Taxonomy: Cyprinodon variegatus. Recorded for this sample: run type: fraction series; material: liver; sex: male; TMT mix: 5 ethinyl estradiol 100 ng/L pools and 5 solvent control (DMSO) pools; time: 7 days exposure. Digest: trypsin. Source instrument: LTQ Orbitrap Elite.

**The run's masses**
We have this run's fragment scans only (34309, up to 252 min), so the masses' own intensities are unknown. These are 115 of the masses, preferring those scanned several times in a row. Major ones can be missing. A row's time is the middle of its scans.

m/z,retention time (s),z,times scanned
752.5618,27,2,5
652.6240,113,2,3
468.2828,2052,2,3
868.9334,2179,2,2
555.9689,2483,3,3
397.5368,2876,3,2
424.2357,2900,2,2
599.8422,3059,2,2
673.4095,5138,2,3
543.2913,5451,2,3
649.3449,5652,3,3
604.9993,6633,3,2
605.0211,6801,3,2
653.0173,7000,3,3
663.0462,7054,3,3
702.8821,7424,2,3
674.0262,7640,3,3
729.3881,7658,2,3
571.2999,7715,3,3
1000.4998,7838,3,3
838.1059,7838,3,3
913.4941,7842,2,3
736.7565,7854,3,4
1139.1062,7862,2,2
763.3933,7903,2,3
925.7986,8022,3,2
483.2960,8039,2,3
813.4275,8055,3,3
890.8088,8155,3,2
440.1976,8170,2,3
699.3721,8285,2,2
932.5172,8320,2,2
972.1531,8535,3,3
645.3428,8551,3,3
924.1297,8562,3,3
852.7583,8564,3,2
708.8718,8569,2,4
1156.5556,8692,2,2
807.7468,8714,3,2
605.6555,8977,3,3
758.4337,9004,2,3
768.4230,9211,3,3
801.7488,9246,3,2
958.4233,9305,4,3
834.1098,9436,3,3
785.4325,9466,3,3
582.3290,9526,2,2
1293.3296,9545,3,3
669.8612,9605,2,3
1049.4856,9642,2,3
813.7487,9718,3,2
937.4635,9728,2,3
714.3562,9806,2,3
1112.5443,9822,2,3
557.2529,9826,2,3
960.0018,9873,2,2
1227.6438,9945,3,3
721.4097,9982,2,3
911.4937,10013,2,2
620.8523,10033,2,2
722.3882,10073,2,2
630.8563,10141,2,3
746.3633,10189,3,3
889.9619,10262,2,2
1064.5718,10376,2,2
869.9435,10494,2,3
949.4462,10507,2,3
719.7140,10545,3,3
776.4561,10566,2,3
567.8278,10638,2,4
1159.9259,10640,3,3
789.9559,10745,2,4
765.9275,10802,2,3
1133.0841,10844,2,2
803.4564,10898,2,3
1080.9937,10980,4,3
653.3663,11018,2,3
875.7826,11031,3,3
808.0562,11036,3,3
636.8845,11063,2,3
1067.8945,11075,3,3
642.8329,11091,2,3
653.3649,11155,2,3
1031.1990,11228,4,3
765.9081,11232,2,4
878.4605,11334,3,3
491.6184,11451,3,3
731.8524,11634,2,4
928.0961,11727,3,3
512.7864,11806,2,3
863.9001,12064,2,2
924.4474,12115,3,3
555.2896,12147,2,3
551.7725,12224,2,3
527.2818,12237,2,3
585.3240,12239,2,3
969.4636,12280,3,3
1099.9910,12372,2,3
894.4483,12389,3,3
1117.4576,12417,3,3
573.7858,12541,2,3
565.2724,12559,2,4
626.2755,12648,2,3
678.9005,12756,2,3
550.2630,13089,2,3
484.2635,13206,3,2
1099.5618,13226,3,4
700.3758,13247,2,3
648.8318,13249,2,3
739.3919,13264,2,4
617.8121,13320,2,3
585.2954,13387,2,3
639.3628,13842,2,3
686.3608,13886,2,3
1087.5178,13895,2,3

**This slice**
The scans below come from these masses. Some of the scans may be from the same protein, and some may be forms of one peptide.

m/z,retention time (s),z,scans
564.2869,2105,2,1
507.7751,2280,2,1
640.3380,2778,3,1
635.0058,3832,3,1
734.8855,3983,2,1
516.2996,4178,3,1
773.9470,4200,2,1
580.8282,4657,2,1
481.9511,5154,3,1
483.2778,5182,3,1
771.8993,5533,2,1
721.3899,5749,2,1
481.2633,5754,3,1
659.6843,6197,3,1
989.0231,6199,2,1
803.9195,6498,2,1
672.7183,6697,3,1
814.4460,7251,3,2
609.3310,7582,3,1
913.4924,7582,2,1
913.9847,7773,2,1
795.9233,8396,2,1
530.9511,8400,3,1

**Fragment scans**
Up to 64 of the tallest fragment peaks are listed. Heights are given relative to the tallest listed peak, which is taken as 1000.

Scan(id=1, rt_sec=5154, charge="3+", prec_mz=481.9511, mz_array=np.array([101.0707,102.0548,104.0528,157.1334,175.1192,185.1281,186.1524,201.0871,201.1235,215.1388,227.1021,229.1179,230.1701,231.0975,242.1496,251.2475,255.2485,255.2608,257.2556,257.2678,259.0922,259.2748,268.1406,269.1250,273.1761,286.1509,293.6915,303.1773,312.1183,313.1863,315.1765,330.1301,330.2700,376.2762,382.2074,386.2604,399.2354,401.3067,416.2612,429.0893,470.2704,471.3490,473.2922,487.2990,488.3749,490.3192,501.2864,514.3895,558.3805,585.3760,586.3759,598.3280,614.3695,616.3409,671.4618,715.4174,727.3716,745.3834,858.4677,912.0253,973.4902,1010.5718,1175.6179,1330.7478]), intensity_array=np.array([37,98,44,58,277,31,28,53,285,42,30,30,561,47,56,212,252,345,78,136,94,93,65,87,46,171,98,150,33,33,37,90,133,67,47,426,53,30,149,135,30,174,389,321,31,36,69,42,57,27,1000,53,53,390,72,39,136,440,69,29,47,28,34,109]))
Ion assignments:
* 175.1192 = y1
* 303.1773 = y2
* 416.2612 = y3
* 487.2990 = y4
* 616.3409 = y5
* 745.3834 = y6
* 858.4677 = y7
* 973.4902 = y8
* 1330.7478 = y9
* 471.3490 = b2
* 586.3759 = b3
* 293.6915 = b3 2+
* 286.1509 = y2-NH3
* 399.2354 = y3-NH3
* 470.2704 = y4-NH3
* 598.3280 = y5-H2O
* 727.3716 = y6-H2O
* 1010.5718 = b7-H2O
* 558.3805 = a3
* 157.1334 = int(AL-CO)
* 185.1281 = int(AL)
* 201.0871 = int(EA)
* 201.1235 = int(DL-CO)
* 229.1179 = int(DL)
* 231.0975 = int(EE-CO)
* 242.1496 = int(LQ)
* 259.0922 = int(EE)
* 312.1183 = int(EEA-H2O)
* 313.1863 = int(ALQ)
* 330.1301 = int(EEA)
* 473.2922 = int(K(tmt)D)
* 715.4174 = int(K(tmt)DLE)
* 101.0707 = imm Q
* 102.0548 = imm E
* 230.1701 = intact tag
Best match: IK(tmt)DLEEALQR
ID confidence: secure

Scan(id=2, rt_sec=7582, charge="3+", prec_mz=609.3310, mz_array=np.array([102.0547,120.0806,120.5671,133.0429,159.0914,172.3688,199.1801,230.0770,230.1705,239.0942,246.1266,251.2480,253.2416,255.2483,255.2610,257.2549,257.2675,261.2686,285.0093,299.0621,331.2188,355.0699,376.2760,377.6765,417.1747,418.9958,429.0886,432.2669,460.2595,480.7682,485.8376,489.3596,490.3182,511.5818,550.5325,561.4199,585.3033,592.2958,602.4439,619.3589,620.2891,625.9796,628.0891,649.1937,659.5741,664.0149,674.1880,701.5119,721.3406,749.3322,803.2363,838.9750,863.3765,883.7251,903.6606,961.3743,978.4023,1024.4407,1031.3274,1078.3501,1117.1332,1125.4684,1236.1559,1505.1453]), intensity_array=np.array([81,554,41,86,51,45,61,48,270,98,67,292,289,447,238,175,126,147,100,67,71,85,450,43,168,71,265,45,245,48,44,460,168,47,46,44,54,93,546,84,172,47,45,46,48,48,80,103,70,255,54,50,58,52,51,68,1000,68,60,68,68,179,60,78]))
Ion assignments:
* 376.2760 = y1
* 489.3596 = y2
* 602.4439 = y3
* 701.5119 = y4
* 331.2188 = b1
* 460.2595 = b2
* 620.2891 = b3
* 749.3322 = b4
* 863.3765 = b5
* 978.4023 = b6
* 1125.4684 = b7
* 961.3743 = b6-NH3
* 432.2669 = a2
* 592.2958 = a3
* 721.3406 = a4
* 230.0770 = int(ND)
* 102.0547 = imm E
* 120.0806 = imm F
* 133.0429 = imm C(cam)
* 230.1705 = intact tag
Best match: (tmt)-TEC(cam)ENDFVLIK(tmt)
ID confidence: secure

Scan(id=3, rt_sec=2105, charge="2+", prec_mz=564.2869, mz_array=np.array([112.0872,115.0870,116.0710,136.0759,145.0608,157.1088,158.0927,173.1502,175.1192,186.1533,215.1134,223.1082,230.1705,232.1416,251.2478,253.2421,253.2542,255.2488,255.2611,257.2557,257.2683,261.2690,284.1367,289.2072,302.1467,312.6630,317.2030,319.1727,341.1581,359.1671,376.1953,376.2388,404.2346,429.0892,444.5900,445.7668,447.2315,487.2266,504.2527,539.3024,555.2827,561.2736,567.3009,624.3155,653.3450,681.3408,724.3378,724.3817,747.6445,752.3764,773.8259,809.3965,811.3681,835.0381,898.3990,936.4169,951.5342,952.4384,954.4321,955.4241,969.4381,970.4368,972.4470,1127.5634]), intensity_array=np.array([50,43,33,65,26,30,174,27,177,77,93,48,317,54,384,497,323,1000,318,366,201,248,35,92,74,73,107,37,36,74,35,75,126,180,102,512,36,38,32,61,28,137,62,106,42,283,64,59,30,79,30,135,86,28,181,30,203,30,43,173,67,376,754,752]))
Ion assignments:
* 175.1192 = y1
* 232.1416 = y2
* 319.1727 = y3
* 376.1953 = y4
* 447.2315 = y5
* 504.2527 = y6
* 561.2736 = y7
* 724.3378 = y8
* 811.3681 = y9
* 317.2030 = b1
* 404.2346 = b2
* 567.3009 = b3
* 624.3155 = b4
* 681.3408 = b5
* 752.3764 = b6
* 809.3965 = b7
* 157.1088 = y1-H2O
* 158.0927 = y1-NH3
* 215.1134 = y2-NH3
* 302.1467 = y3-NH3
* 359.1671 = y4-NH3
* 487.2266 = y6-NH3
* 289.2072 = a1
* 376.2388 = a2
* 539.3024 = a3
* 653.3450 = a5
* 724.3817 = a6
* 555.2827 = prec-H2O 2+
* 1127.5634 = prec
* 112.0872 = imm R-NH3
* 136.0759 = imm Y
* 230.1705 = intact tag
Best match: (tmt)-SSYGGAGSGR
ID confidence: secure

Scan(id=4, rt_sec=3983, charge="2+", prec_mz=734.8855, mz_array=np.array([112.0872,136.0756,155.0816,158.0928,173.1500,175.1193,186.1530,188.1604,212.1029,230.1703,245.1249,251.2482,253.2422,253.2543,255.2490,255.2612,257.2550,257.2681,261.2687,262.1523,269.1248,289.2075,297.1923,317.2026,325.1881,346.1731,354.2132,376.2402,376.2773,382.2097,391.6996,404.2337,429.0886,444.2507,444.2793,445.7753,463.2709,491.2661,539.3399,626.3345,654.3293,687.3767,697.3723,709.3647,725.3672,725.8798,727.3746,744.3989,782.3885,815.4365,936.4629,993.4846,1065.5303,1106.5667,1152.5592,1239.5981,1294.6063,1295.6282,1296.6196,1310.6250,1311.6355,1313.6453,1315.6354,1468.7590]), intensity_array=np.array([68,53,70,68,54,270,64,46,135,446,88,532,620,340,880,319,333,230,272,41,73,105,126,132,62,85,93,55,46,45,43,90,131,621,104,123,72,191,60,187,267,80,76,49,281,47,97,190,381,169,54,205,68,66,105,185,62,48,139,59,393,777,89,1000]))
Ion assignments:
* 175.1193 = y1
* 262.1523 = y2
* 687.3767 = y7
* 744.3989 = y8
* 815.4365 = y9
* 1065.5303 = y11
* 1152.5592 = y12
* 317.2026 = b1
* 404.2337 = b2
* 491.2661 = b3
* 654.3293 = b4
* 725.3672 = b5
* 782.3885 = b6
* 936.4629 = b8
* 993.4846 = b9
* 1106.5667 = b10
* 158.0928 = y1-NH3
* 245.1249 = y2-NH3
* 346.1731 = y3-NH3
* 727.3746 = y8-NH3
* 289.2075 = a1
* 376.2402 = a2
* 463.2709 = a3
* 626.3345 = a4
* 697.3723 = a5
* 725.8798 = prec-H2O 2+
* 1468.7590 = prec
* 212.1029 = int(GPG)
* 269.1248 = int(GPGG)
* 325.1881 = int(PGGI)
* 112.0872 = imm R-NH3
* 136.0756 = imm Y
* 230.1703 = intact tag
Best match: (tmt)-SSSYAGPGGITSR
ID confidence: secure

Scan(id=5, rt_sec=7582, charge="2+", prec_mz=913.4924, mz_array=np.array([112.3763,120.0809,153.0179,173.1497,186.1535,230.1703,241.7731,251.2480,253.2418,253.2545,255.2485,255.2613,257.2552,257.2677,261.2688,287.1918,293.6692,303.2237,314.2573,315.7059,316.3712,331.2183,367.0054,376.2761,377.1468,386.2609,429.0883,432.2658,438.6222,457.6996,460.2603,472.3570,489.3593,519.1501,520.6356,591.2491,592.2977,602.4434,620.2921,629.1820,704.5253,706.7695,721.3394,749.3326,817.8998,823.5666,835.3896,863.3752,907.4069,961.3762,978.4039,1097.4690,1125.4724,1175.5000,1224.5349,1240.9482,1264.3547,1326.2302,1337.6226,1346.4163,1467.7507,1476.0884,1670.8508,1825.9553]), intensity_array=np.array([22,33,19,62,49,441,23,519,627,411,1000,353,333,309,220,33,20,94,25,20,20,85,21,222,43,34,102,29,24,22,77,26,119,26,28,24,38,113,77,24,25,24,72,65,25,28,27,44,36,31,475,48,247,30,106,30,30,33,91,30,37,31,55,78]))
The same neutral mass as scan 2, in a different charge state and at about the same time. Recurring here: that scan's b3, b4, b5, b6, b7, y1, y2 and y3.
Ion assignments:
* 376.2761 = y1
* 489.3593 = y2
* 602.4434 = y3
* 331.2183 = b1
* 460.2603 = b2
* 620.2921 = b3
* 749.3326 = b4
* 863.3752 = b5
* 978.4039 = b6
* 1125.4724 = b7
* 1224.5349 = b8
* 1337.6226 = b9
* 961.3762 = b6-NH3
* 303.2237 = a1
* 432.2658 = a2
* 592.2977 = a3
* 721.3394 = a4
* 1097.4690 = a7
* 377.1468 = int(NDF)
* 519.1501 = int(C(cam)END)
* 120.0809 = imm F
* 230.1703 = intact tag
Best match: (tmt)-TEC(cam)ENDFVLIK(tmt)
ID confidence: secure

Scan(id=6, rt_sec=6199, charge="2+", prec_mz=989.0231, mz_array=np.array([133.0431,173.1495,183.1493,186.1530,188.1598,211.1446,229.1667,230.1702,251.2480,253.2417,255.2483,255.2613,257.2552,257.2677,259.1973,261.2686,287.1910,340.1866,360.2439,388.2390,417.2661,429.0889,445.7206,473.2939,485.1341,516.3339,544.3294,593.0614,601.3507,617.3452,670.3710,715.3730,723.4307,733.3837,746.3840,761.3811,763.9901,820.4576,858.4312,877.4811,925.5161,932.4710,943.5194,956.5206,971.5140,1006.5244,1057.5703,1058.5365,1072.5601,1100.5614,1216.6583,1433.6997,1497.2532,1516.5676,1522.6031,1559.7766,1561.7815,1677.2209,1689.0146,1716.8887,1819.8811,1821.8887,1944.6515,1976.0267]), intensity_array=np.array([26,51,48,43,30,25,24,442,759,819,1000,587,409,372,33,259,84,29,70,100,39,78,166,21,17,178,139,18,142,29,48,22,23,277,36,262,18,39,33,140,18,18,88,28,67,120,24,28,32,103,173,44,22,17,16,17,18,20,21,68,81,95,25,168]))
Ion assignments:
* 820.4576 = y5
* 877.4811 = y6
* 1006.5244 = y7
* 1216.6583 = y9
* 1433.6997 = y11
* 287.1910 = b1
* 388.2390 = b2
* 544.3294 = b4
* 601.3507 = b5
* 761.3811 = b6
* 858.4312 = b7
* 971.5140 = b8
* 1100.5614 = b9
* 1716.8887 = b13
* 259.1973 = a1
* 360.2439 = a2
* 417.2661 = a3
* 516.3339 = a4
* 733.3837 = a6
* 943.5194 = a8
* 1072.5601 = a9
* 340.1866 = int(PIE)
* 617.3452 = int(GSK(tmt)D)
* 133.0431 = imm C(cam)
* 230.1702 = intact tag
Best match: (tmt)-GTGVGC(cam)PIEGSK(tmt)DEL
ID confidence: secure

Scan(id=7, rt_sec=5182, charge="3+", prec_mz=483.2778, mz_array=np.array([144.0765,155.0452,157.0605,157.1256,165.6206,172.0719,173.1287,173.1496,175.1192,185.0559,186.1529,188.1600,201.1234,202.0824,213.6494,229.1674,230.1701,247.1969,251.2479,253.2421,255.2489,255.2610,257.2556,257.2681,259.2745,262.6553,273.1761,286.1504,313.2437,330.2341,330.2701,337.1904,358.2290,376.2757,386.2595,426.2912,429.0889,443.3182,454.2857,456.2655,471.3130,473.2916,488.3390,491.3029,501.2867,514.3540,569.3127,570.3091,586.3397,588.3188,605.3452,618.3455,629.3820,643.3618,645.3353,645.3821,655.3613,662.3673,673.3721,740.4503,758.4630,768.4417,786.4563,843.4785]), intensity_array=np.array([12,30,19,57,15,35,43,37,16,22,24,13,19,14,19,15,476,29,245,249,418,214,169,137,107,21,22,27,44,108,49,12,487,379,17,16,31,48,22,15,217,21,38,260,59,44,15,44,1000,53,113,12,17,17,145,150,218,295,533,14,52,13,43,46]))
Ion assignments:
* 376.2757 = y1
* 491.3029 = y2
* 605.3452 = y3
* 662.3673 = y4
* 358.2290 = b1
* 471.3130 = b2
* 586.3397 = b3
* 673.3721 = b4
* 786.4563 = b5
* 843.4785 = b6
* 473.2916 = y2-H2O
* 588.3188 = y3-NH3
* 645.3353 = y4-NH3
* 454.2857 = b2-NH3
* 569.3127 = b3-NH3
* 655.3613 = b4-H2O
* 768.4417 = b5-H2O
* 330.2341 = a1
* 443.3182 = a2
* 758.4630 = a5
* 144.0765 = int(GN-CO)
* 172.0719 = int(GN)
* 173.1287 = int(SL-CO)
* 201.1234 = int(SL)
* 230.1701 = intact tag
Best match: (tmt)-QLDSLGNDK(tmt)
ID confidence: secure

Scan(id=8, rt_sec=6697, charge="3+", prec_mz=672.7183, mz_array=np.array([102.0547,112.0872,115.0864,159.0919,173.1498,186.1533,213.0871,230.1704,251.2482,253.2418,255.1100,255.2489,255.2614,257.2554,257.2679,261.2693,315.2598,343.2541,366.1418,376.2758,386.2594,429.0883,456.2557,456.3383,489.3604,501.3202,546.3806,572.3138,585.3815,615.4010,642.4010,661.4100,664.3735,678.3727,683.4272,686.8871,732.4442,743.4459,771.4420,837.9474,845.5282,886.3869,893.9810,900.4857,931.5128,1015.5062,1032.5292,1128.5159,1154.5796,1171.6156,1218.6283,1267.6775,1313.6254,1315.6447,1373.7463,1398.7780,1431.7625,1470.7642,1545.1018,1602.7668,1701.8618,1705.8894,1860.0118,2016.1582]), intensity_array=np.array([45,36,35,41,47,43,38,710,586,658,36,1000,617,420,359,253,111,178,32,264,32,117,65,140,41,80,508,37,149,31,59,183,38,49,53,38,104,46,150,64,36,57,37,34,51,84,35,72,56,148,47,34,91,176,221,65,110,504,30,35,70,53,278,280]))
Ion assignments:
* 376.2758 = y1
* 489.3604 = y2
* 546.3806 = y3
* 661.4100 = y4
* 732.4442 = y5
* 845.5282 = y6
* 501.3202 = y7 2+
* 1431.7625 = y11
* 343.2541 = b1
* 456.3383 = b2
* 585.3815 = b3
* 642.4010 = b4
* 771.4420 = b5
* 900.4857 = b6
* 1015.5062 = b7
* 1171.6156 = b8
* 678.3727 = b10 2+
* 1470.7642 = b11
* 1154.5796 = b8-NH3
* 1267.6775 = b9-NH3
* 315.2598 = a1
* 743.4459 = a5
* 456.2557 = int(DRLA)
* 102.0547 = imm E
* 112.0872 = imm R-NH3
* 230.1704 = intact tag
Best match: (tmt)-LLEGEEDRLAN(deam)GIK(tmt)
ID confidence: secure

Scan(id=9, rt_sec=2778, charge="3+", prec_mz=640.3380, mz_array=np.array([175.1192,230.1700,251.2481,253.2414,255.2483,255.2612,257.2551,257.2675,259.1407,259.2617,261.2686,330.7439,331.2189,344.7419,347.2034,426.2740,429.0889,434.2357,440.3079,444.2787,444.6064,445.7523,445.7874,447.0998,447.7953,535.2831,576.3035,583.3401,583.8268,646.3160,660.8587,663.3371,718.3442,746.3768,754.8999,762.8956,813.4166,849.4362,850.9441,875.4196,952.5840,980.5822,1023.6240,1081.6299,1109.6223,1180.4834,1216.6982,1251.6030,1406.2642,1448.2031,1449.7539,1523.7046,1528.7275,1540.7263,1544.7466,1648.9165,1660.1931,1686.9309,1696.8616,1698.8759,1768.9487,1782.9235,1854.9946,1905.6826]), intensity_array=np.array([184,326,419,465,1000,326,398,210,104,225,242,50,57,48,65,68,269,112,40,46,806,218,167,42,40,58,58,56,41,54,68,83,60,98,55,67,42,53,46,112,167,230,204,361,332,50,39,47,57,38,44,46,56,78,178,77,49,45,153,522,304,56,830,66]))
Ion assignments:
* 175.1192 = y1
* 347.2034 = y3
* 434.2357 = y4
* 535.2831 = y5
* 663.3371 = y6
* 331.2189 = b1
* 344.7419 = b2 2+
* 426.2740 = b3 2+
* 980.5822 = b4
* 1109.6223 = b5
* 259.1407 = y2-NH3
* 646.3160 = y6-NH3
* 746.3768 = y7-CH4SO
* 875.4196 = y8-CH4SO
* 813.4166 = b10-H2O 2+
* 952.5840 = a4
* 1081.6299 = a5
* 230.1700 = intact tag
Best match: (tmt)-TK(tmt)YEEM(ox)QTSATR
ID confidence: probable

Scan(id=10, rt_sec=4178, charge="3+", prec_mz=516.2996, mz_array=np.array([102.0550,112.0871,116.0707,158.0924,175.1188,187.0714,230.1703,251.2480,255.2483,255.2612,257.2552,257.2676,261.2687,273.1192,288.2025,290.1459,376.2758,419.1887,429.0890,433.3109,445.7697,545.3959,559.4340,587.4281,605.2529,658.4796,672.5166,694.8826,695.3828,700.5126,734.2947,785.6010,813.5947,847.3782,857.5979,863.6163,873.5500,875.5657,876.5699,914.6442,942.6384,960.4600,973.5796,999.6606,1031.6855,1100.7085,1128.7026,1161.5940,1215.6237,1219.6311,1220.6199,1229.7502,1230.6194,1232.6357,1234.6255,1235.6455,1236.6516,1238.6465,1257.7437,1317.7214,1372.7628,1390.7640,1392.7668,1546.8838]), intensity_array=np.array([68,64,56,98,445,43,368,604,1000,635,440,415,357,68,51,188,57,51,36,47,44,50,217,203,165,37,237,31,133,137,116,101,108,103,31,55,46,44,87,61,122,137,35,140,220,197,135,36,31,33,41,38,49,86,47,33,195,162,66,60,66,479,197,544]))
Ion assignments:
* 175.1188 = y1
* 290.1459 = y2
* 419.1887 = y3
* 605.2529 = y5
* 734.2947 = y6
* 847.3782 = y7
* 960.4600 = y8
* 587.4281 = b1
* 700.5126 = b2
* 813.5947 = b3
* 942.6384 = b4
* 999.6606 = b5
* 1128.7026 = b6
* 1257.7437 = b7
* 1372.7628 = b8
* 158.0924 = y1-NH3
* 273.1192 = y2-NH3
* 559.4340 = a1
* 672.5166 = a2
* 785.6010 = a3
* 914.6442 = a4
* 1100.7085 = a6
* 1229.7502 = a7
* 1546.8838 = prec
* 102.0550 = imm E
* 112.0871 = imm R-NH3
* 230.1703 = intact tag
Best match: (tmt)-K(tmt)LLEGEEDR
ID confidence: secure

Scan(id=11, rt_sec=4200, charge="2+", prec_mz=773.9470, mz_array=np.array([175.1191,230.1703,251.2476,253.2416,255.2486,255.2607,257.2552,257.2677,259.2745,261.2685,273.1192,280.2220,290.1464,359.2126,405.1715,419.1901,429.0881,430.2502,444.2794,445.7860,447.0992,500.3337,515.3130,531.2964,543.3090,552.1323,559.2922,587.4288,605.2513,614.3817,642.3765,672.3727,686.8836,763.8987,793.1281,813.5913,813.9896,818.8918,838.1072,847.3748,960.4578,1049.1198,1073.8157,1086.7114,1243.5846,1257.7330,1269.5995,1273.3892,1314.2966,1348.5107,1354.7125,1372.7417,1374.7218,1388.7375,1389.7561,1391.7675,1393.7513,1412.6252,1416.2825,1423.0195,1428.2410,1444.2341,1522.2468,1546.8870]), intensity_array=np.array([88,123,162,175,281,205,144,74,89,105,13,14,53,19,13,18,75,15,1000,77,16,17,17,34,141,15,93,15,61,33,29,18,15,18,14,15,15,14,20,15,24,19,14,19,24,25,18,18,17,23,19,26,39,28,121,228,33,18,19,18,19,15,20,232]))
Same neutral mass as scan 10, at another charge and at about the same time. Shared peaks include scan 10's b3, b7, y1, y2, y3, y5, y7 and y8.
Ion assignments:
* 175.1191 = y1
* 290.1464 = y2
* 419.1901 = y3
* 605.2513 = y5
* 847.3748 = y7
* 960.4578 = y8
* 587.4288 = b1
* 813.5913 = b3
* 500.3337 = b5 2+
* 1257.7330 = b7
* 686.8836 = b8 2+
* 273.1192 = y2-NH3
* 1546.8870 = prec
* 230.1703 = intact tag
Best match: (tmt)-K(tmt)LLEGEEDR
ID confidence: probable

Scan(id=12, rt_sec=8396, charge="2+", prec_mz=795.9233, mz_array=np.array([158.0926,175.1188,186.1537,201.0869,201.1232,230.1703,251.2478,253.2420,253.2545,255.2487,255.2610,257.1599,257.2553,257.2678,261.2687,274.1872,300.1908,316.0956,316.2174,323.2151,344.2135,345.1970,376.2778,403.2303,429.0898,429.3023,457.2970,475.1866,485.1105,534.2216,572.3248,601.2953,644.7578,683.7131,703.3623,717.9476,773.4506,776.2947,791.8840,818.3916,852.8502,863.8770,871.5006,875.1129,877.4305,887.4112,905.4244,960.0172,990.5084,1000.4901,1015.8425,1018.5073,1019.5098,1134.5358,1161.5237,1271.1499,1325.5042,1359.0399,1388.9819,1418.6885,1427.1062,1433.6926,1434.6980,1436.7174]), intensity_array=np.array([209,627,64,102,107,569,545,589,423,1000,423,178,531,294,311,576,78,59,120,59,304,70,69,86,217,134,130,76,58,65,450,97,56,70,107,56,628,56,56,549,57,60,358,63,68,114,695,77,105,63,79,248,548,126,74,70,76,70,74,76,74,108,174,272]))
Ion assignments:
* 175.1188 = y1
* 274.1872 = y2
* 403.2303 = y3
* 773.4506 = y7
* 1019.5098 = y9
* 1134.5358 = y10
* 344.2135 = b1
* 457.2970 = b2
* 572.3248 = b3
* 703.3623 = b4
* 818.3916 = b5
* 905.4244 = b6
* 1018.5073 = b7
* 158.0926 = y1-NH3
* 257.1599 = y2-NH3
* 887.4112 = b6-H2O
* 1000.4901 = b7-H2O
* 316.2174 = a1
* 429.3023 = a2
* 877.4305 = a6
* 990.5084 = a7
* 201.0869 = int(AE)
* 201.1232 = int(SI)
* 300.1908 = int(SIV)
* 475.1866 = int(LDMD)
* 230.1703 = intact tag
Best match: (tmt)-NLDMDSIVAEVR
ID confidence: secure

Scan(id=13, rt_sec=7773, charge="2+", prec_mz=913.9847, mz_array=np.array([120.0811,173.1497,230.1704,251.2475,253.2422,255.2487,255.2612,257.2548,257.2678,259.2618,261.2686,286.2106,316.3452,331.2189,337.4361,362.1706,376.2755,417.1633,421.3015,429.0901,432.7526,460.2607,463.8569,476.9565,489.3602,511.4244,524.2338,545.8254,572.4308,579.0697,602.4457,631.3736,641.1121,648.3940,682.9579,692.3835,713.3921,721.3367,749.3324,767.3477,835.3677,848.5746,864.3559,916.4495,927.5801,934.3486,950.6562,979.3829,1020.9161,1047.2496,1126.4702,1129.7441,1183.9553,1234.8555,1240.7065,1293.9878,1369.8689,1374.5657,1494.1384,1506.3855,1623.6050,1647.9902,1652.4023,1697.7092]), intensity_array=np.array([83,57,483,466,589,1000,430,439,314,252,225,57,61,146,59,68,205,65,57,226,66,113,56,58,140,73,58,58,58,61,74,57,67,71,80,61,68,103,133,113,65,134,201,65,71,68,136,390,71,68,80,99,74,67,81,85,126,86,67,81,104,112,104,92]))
Against scan 2, this peptide measures about 0.98 Da heavier. Shared peaks include that scan's b1, b2, b4, y1, y2 and y3. Shifted by that mass: that scan's b5 to 864.3559, b6 to 979.3829, b7 to 1126.4702.
Ion assignments:
* 376.2755 = y1
* 489.3602 = y2
* 602.4457 = y3
* 848.5746 = y5
* 331.2189 = b1
* 460.2607 = b2
* 749.3324 = b4
* 864.3559 = b5
* 979.3829 = b6
* 1126.4702 = b7
* 721.3367 = a4
* 120.0811 = imm F
* 230.1704 = intact tag
Best match: (tmt)-TEC(cam)EN(deam)DFVLIK(tmt)
ID confidence: secure

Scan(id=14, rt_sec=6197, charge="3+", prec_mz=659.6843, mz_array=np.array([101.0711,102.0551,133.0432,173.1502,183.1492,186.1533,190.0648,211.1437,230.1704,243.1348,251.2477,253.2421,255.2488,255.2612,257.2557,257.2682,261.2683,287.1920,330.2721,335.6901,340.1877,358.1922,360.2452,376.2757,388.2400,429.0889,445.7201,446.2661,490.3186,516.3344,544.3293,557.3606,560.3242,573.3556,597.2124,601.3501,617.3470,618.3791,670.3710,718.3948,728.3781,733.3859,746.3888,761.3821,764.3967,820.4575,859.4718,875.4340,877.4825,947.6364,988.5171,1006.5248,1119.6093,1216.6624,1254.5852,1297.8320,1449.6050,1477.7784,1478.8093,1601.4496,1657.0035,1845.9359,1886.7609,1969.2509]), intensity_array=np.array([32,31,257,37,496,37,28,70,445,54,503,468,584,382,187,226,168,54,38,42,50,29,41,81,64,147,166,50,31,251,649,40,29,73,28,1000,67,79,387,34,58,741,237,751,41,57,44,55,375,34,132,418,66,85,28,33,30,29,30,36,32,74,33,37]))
The same neutral mass as scan 6, at another charge and at about the same time. Shared peaks include that scan's b2, b4, b5, b6, y5, y6, y7 and y9.
Ion assignments:
* 820.4575 = y5
* 877.4825 = y6
* 1006.5248 = y7
* 1119.6093 = y8
* 1216.6624 = y9
* 287.1920 = b1
* 388.2400 = b2
* 544.3293 = b4
* 601.3501 = b5
* 761.3821 = b6
* 1845.9359 = b14
* 243.1348 = y2-H2O
* 859.4718 = y6-H2O
* 988.5171 = y7-H2O
* 360.2452 = a2
* 516.3344 = a4
* 573.3556 = a5
* 733.3859 = a6
* 340.1877 = int(PIE)
* 560.3242 = int(SK(tmt)D)
* 617.3470 = int(GSK(tmt)D)
* 102.0551 = imm E
* 133.0432 = imm C(cam)
* 230.1704 = intact tag
Best match: (tmt)-GTGVGC(cam)PIEGSK(tmt)DEL
ID confidence: secure

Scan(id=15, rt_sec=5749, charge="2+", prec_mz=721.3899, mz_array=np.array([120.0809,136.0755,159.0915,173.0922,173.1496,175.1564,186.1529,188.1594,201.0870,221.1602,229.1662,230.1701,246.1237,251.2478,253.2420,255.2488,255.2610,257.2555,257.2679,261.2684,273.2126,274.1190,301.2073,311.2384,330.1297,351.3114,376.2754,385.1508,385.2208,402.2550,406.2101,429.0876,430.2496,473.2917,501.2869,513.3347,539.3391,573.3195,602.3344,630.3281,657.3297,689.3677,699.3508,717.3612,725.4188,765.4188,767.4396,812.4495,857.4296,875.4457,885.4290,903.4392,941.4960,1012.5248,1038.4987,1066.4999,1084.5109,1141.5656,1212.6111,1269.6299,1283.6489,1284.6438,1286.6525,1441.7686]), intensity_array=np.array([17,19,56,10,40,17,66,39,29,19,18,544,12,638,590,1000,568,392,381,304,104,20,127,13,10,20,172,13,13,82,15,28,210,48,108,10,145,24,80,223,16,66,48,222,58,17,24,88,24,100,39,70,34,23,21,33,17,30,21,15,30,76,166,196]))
Ion assignments:
* 376.2754 = y1
* 539.3391 = y2
* 725.4188 = y3
* 812.4495 = y4
* 941.4960 = y5
* 1012.5248 = y6
* 1141.5656 = y7
* 301.2073 = b1
* 430.2496 = b2
* 501.2869 = b3
* 630.3281 = b4
* 717.3612 = b5
* 903.4392 = b6
* 1066.4999 = b7
* 699.3508 = b5-H2O
* 885.4290 = b6-H2O
* 273.2126 = a1
* 402.2550 = a2
* 473.2917 = a3
* 602.3344 = a4
* 689.3677 = a5
* 875.4457 = a6
* 1441.7686 = prec
* 330.1297 = int(EAE)
* 136.0755 = imm Y
* 159.0915 = imm W
* 230.1701 = intact tag
Best match: (tmt)-AEAESWYK(tmt)
ID confidence: secure

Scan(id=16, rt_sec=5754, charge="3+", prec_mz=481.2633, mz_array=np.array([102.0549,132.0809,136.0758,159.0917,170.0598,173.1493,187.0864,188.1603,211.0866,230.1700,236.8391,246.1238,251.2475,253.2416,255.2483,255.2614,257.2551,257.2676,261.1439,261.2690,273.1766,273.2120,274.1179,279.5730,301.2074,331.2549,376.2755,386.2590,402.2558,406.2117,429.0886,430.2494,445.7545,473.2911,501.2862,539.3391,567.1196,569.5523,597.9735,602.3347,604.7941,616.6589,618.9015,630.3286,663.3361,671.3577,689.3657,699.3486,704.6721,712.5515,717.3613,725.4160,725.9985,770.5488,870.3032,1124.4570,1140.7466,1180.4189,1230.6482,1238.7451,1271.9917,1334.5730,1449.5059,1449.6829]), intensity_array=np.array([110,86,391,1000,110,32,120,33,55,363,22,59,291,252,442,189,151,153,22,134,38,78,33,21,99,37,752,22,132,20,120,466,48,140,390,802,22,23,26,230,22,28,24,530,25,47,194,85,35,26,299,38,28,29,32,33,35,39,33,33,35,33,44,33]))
The same neutral mass as scan 15, at another charge and at about the same time. Recurring here: that scan's b1, b2, b3, b4, b5, y1, y2 and y3.
Ion assignments:
* 376.2755 = y1
* 539.3391 = y2
* 725.4160 = y3
* 301.2074 = b1
* 430.2494 = b2
* 501.2862 = b3
* 630.3286 = b4
* 717.3613 = b5
* 699.3486 = b5-H2O
* 273.2120 = a1
* 402.2558 = a2
* 473.2911 = a3
* 602.3347 = a4
* 689.3657 = a5
* 246.1238 = int(SW-CO)
* 274.1179 = int(SW)
* 102.0549 = imm E
* 136.0758 = imm Y
* 159.0917 = imm W
* 230.1700 = intact tag
Best match: (tmt)-AEAESWYK(tmt)
ID confidence: secure

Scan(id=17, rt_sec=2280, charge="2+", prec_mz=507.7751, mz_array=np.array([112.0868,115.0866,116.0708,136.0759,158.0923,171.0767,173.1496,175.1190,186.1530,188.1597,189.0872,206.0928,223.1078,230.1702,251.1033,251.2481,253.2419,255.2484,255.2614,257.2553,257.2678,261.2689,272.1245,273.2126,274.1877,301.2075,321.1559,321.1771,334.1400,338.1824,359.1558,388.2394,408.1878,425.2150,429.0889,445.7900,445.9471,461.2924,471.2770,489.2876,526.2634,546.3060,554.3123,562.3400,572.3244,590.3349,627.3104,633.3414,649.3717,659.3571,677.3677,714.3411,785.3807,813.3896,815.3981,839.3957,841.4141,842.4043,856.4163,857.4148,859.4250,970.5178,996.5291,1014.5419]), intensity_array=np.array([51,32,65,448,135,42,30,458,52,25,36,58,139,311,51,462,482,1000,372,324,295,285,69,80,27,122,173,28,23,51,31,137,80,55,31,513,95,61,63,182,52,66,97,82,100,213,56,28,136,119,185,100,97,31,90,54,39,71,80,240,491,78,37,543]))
Ion assignments:
* 175.1190 = y1
* 338.1824 = y2
* 425.2150 = y3
* 526.2634 = y4
* 627.3104 = y5
* 714.3411 = y6
* 301.2075 = b1
* 388.2394 = b2
* 489.2876 = b3
* 590.3349 = b4
* 677.3677 = b5
* 158.0923 = y1-NH3
* 321.1559 = y2-NH3
* 408.1878 = y3-NH3
* 471.2770 = b3-H2O
* 572.3244 = b4-H2O
* 659.3571 = b5-H2O
* 273.2126 = a1
* 461.2924 = a3
* 562.3400 = a4
* 649.3717 = a5
* 1014.5419 = prec
* 112.0868 = imm R-NH3
* 136.0759 = imm Y
* 230.1702 = intact tag
Best match: (tmt)-ASTTSYR
ID confidence: secure

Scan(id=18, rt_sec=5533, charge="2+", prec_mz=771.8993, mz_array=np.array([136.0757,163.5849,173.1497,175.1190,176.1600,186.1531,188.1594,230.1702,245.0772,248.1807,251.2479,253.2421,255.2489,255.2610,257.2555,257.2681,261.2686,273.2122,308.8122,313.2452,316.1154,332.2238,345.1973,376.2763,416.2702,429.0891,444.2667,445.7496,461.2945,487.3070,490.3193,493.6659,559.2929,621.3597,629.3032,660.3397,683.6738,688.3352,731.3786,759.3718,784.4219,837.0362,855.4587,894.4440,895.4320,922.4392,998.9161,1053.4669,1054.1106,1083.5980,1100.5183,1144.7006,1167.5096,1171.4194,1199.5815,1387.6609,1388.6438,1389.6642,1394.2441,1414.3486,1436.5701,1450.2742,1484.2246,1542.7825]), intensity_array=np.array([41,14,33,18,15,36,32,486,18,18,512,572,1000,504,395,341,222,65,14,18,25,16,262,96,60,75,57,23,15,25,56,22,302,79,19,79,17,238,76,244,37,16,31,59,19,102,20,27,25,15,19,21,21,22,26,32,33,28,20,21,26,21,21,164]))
Ion assignments:
* 376.2763 = y1
* 490.3193 = y2
* 621.3597 = y3
* 784.4219 = y4
* 855.4587 = y5
* 345.1973 = b1
* 444.2667 = b2
* 559.2929 = b3
* 688.3352 = b4
* 759.3718 = b5
* 922.4392 = b6
* 1053.4669 = b7
* 1167.5096 = b8
* 416.2702 = a2
* 660.3397 = a4
* 731.3786 = a5
* 894.4440 = a6
* 1542.7825 = prec
* 316.1154 = int(DEA)
* 136.0757 = imm Y
* 230.1702 = intact tag
Best match: (tmt)-DVDEAYMNK(tmt)
ID confidence: secure

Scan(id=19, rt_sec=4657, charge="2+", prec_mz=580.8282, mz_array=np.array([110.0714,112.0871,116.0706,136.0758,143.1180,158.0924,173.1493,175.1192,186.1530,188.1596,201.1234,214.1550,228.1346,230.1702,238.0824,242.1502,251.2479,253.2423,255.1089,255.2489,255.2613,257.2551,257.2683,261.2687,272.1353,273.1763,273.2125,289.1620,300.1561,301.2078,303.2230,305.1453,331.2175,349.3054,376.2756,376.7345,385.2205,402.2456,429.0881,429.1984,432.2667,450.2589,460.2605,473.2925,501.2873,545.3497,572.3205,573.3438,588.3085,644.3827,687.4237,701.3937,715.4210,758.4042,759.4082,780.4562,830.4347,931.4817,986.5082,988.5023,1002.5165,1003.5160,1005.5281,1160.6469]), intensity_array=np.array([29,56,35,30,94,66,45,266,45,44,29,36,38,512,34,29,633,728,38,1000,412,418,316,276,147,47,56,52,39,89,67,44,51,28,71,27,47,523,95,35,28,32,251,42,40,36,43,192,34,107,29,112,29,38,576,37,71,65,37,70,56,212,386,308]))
Ion assignments:
* 175.1192 = y1
* 289.1620 = y2
* 402.2456 = y3
* 588.3085 = y5
* 701.3937 = y6
* 830.4347 = y7
* 331.2175 = b1
* 460.2605 = b2
* 573.3438 = b3
* 644.3827 = b4
* 759.4082 = b5
* 158.0924 = y1-NH3
* 272.1353 = y2-NH3
* 385.2205 = y3-NH3
* 303.2230 = a1
* 432.2667 = a2
* 545.3497 = a3
* 1160.6469 = prec
* 300.1561 = int(IAD)
* 429.1984 = int(EIAD)
* 112.0871 = imm R-NH3
* 230.1702 = intact tag
Best match: (tmt)-TEIADLNR
ID confidence: secure

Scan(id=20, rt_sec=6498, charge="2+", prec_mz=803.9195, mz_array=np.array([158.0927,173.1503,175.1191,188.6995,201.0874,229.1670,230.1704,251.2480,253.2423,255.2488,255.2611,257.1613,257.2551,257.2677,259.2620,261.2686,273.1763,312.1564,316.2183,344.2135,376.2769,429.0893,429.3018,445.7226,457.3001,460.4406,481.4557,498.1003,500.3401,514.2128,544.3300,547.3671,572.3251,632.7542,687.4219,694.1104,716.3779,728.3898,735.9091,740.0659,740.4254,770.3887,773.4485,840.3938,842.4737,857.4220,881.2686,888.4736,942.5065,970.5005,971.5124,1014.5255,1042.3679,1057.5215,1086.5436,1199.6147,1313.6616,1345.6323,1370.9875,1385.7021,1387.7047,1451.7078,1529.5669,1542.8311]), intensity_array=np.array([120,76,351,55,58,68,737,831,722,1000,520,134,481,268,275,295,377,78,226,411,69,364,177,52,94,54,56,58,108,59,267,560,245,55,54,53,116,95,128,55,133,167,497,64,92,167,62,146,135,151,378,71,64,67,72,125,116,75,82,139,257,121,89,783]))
Compared with scan 12, this peptide measures about 15.99 Da heavier. Shared peaks include that scan's b1, b2, b3, y1 and y7.
Ion assignments:
* 175.1191 = y1
* 773.4485 = y7
* 888.4736 = y8
* 344.2135 = b1
* 457.3001 = b2
* 572.3251 = b3
* 158.0927 = y1-NH3
* 257.1613 = y2-NH3
* 971.5124 = y9-CH4SO
* 1086.5436 = y10-CH4SO
* 770.3887 = b5-CH4SO
* 857.4220 = b6-CH4SO
* 970.5005 = b7-CH4SO
* 316.2183 = a1
* 429.3018 = a2
* 544.3300 = a3
* 230.1704 = intact tag
Best match: (tmt)-NLDM(ox)DSIVAEVR
ID confidence: secure

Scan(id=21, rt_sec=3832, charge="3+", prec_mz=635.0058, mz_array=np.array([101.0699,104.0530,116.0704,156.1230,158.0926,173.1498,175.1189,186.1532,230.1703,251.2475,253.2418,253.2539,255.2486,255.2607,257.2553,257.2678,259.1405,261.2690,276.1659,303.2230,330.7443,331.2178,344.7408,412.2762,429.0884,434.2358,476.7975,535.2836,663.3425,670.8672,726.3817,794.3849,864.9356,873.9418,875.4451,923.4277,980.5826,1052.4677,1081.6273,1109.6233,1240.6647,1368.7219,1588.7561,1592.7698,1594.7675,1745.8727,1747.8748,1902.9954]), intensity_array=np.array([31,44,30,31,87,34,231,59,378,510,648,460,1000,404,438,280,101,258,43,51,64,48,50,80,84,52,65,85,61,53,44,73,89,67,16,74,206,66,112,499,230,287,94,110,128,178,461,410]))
Relative to scan 9, this peptide measures about 16.00 Da lighter. Shared peaks include that scan's b1, b2 2+, b4, b5, y1, y4, y5 and y6.
Ion assignments:
* 175.1189 = y1
* 276.1659 = y2
* 434.2358 = y4
* 535.2836 = y5
* 663.3425 = y6
* 794.3849 = y7
* 923.4277 = y8
* 1052.4677 = y9
* 331.2178 = b1
* 344.7408 = b2 2+
* 980.5826 = b4
* 1109.6233 = b5
* 1240.6647 = b6
* 1368.7219 = b7
* 158.0926 = y1-NH3
* 259.1405 = y2-NH3
* 726.3817 = b8-H2O 2+
* 303.2230 = a1
* 1081.6273 = a5
* 1902.9954 = prec
* 101.0699 = imm Q
* 104.0530 = imm M
* 230.1703 = intact tag
Best match: (tmt)-TK(tmt)YEEMQTSATR
ID confidence: secure

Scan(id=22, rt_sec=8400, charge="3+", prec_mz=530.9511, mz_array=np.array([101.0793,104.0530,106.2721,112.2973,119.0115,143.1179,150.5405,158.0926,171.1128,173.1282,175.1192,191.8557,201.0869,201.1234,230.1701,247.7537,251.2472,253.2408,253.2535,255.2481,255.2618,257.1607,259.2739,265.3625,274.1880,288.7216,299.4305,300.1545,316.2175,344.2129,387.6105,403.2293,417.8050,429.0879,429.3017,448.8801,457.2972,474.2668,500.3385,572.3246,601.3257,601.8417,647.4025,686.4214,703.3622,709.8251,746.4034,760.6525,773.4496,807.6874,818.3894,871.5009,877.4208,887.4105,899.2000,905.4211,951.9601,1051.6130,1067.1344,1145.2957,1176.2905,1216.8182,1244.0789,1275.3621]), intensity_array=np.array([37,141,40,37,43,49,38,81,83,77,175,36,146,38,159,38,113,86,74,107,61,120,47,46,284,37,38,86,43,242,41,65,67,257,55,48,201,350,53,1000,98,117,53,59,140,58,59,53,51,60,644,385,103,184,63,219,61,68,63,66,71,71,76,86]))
Same neutral mass as scan 12, in a different charge state and at about the same time. Recurring here: that scan's b3, b4, b5, b6, y1, y2, y3 and y7.
Ion assignments:
* 175.1192 = y1
* 274.1880 = y2
* 403.2293 = y3
* 474.2668 = y4
* 686.4214 = y6
* 773.4496 = y7
* 344.2129 = b1
* 457.2972 = b2
* 572.3246 = b3
* 703.3622 = b4
* 818.3894 = b5
* 905.4211 = b6
* 158.0926 = y1-NH3
* 257.1607 = y2-NH3
* 887.4105 = b6-H2O
* 316.2175 = a1
* 429.3017 = a2
* 143.1179 = int(VA-CO)
* 171.1128 = int(VA)
* 173.1282 = int(SI-CO)
* 201.0869 = int(AE)
* 201.1234 = int(SI)
* 300.1545 = int(VAE)
* 104.0530 = imm M
* 230.1701 = intact tag
Best match: (tmt)-NLDMDSIVAEVR
ID confidence: secure

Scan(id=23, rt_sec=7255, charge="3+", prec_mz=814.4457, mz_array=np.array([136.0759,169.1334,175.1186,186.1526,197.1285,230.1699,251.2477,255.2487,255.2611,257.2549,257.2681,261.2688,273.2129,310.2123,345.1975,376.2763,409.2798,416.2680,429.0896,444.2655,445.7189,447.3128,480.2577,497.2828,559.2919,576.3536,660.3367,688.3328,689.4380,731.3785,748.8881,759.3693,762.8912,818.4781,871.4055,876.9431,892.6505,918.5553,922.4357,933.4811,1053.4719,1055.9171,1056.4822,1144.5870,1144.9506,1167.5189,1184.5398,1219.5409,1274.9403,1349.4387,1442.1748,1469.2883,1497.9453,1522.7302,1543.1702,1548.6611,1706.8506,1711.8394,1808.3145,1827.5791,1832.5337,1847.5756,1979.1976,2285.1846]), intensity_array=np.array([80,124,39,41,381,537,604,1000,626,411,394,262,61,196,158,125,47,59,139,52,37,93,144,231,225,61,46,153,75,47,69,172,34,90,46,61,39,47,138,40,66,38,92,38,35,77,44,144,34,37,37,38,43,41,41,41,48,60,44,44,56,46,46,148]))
Against scan 18, this peptide measures about 898.53 Da heavier. Recurring here: that scan's b2, b3, b4, b5, b6, b7, b8 and y1.
Ion assignments:
* 376.2763 = y1
* 447.3128 = y2
* 576.3536 = y3
* 689.4380 = y4
* 818.4781 = y5
* 345.1975 = b1
* 444.2655 = b2
* 559.2919 = b3
* 688.3328 = b4
* 759.3693 = b5
* 922.4357 = b6
* 1053.4719 = b7
* 1167.5189 = b8
* 762.8912 = b9 2+
* 876.9431 = b11 2+
* 933.4811 = b12 2+
* 416.2680 = a2
* 660.3367 = a4
* 731.3785 = a5
* 136.0759 = imm Y
* 230.1699 = intact tag
Best match: (tmt)-DVDEAYMNK(tmt)VELEAK(tmt)
ID confidence: secure

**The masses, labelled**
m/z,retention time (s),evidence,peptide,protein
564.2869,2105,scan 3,(tmt)-SSYGGAGSGR,Keratin 8 (A0A3Q2DAH1) (or a close relative)
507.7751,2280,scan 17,(tmt)-ASTTSYR,Keratin 8 (A0A3Q2DAH1) (or a close relative)
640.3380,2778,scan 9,(tmt)-TK(tmt)YEEM(ox)QTSATR,Keratin 8 (A0A3Q2DAH1) (or a close relative)
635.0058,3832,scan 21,(tmt)-TK(tmt)YEEMQTSATR,Keratin 8 (A0A3Q2DAH1) (or a close relative)
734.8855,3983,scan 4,(tmt)-SSSYAGPGGITSR,Keratin 8 (A0A3Q2DAH1) (or a close relative)
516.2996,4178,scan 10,(tmt)-K(tmt)LLEGEEDR,Keratin 8 (A0A3Q2DAH1) (or a close relative)
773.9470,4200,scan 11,(tmt)-K(tmt)LLEGEEDR,Keratin 8 (A0A3Q2DAH1) (or a close relative)
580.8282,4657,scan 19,(tmt)-TEIADLNR,Keratin 8 (A0A3Q2DAH1) (or a close relative)
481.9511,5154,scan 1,IK(tmt)DLEEALQR,Keratin 8 (A0A3Q2DAH1) (or a close relative)
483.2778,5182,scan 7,(tmt)-QLDSLGNDK(tmt),Keratin 8 (A0A3Q2DAH1) (or a close relative)
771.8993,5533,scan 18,(tmt)-DVDEAYMNK(tmt),Keratin 8 (A0A3Q2DAH1) (or a close relative)
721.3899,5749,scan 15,(tmt)-AEAESWYK(tmt),Keratin 8 (A0A3Q2DAH1) (or a close relative)
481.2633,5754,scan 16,(tmt)-AEAESWYK(tmt),Keratin 8 (A0A3Q2DAH1) (or a close relative)
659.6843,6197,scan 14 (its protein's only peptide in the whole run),(tmt)-GTGVGC(cam)PIEGSK(tmt)DEL,Mitochondrial peptide methionine sulfoxide reductase (A0A3Q2FXK9) (rests on one peptide)
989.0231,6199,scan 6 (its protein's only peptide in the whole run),(tmt)-GTGVGC(cam)PIEGSK(tmt)DEL,Mitochondrial peptide methionine sulfoxide reductase (A0A3Q2FXK9) (rests on one peptide)
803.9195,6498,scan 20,(tmt)-NLDM(ox)DSIVAEVR,Keratin 8 (A0A3Q2DAH1) (or a close relative)
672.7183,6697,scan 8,(tmt)-LLEGEEDRLAN(deam)GIK(tmt),Keratin 8 (A0A3Q2DAH1) (or a close relative)
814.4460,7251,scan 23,(tmt)-DVDEAYMNK(tmt)VELEAK(tmt),Keratin 8 (A0A3Q2DAH1) (or a close relative)
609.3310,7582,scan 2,(tmt)-TEC(cam)ENDFVLIK(tmt),Keratin 8 (A0A3Q2DAH1) (or a close relative)
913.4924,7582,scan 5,(tmt)-TEC(cam)ENDFVLIK(tmt),Keratin 8 (A0A3Q2DAH1) (or a close relative)
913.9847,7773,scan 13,(tmt)-TEC(cam)EN(deam)DFVLIK(tmt),Keratin 8 (A0A3Q2DAH1) (or a close relative)
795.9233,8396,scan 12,(tmt)-NLDMDSIVAEVR,Keratin 8 (A0A3Q2DAH1) (or a close relative)
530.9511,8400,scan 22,(tmt)-NLDMDSIVAEVR,Keratin 8 (A0A3Q2DAH1) (or a close relative)

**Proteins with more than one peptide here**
- Scans 1, 2, 3, 4, 5, 7, 8, 9, 10, 11, 12, 13, 15, 16, 17, 18, 19, 20, 21, 22 and 23: 14 peptides of Keratin 8 (A0A3Q2DAH1). These scans cover residues 5-11, 21-33, 40-49, 175-183, 212-222, 224-238, 278-289, 301-320, 330-337, 378-387 and 418-432 of its 521 residues.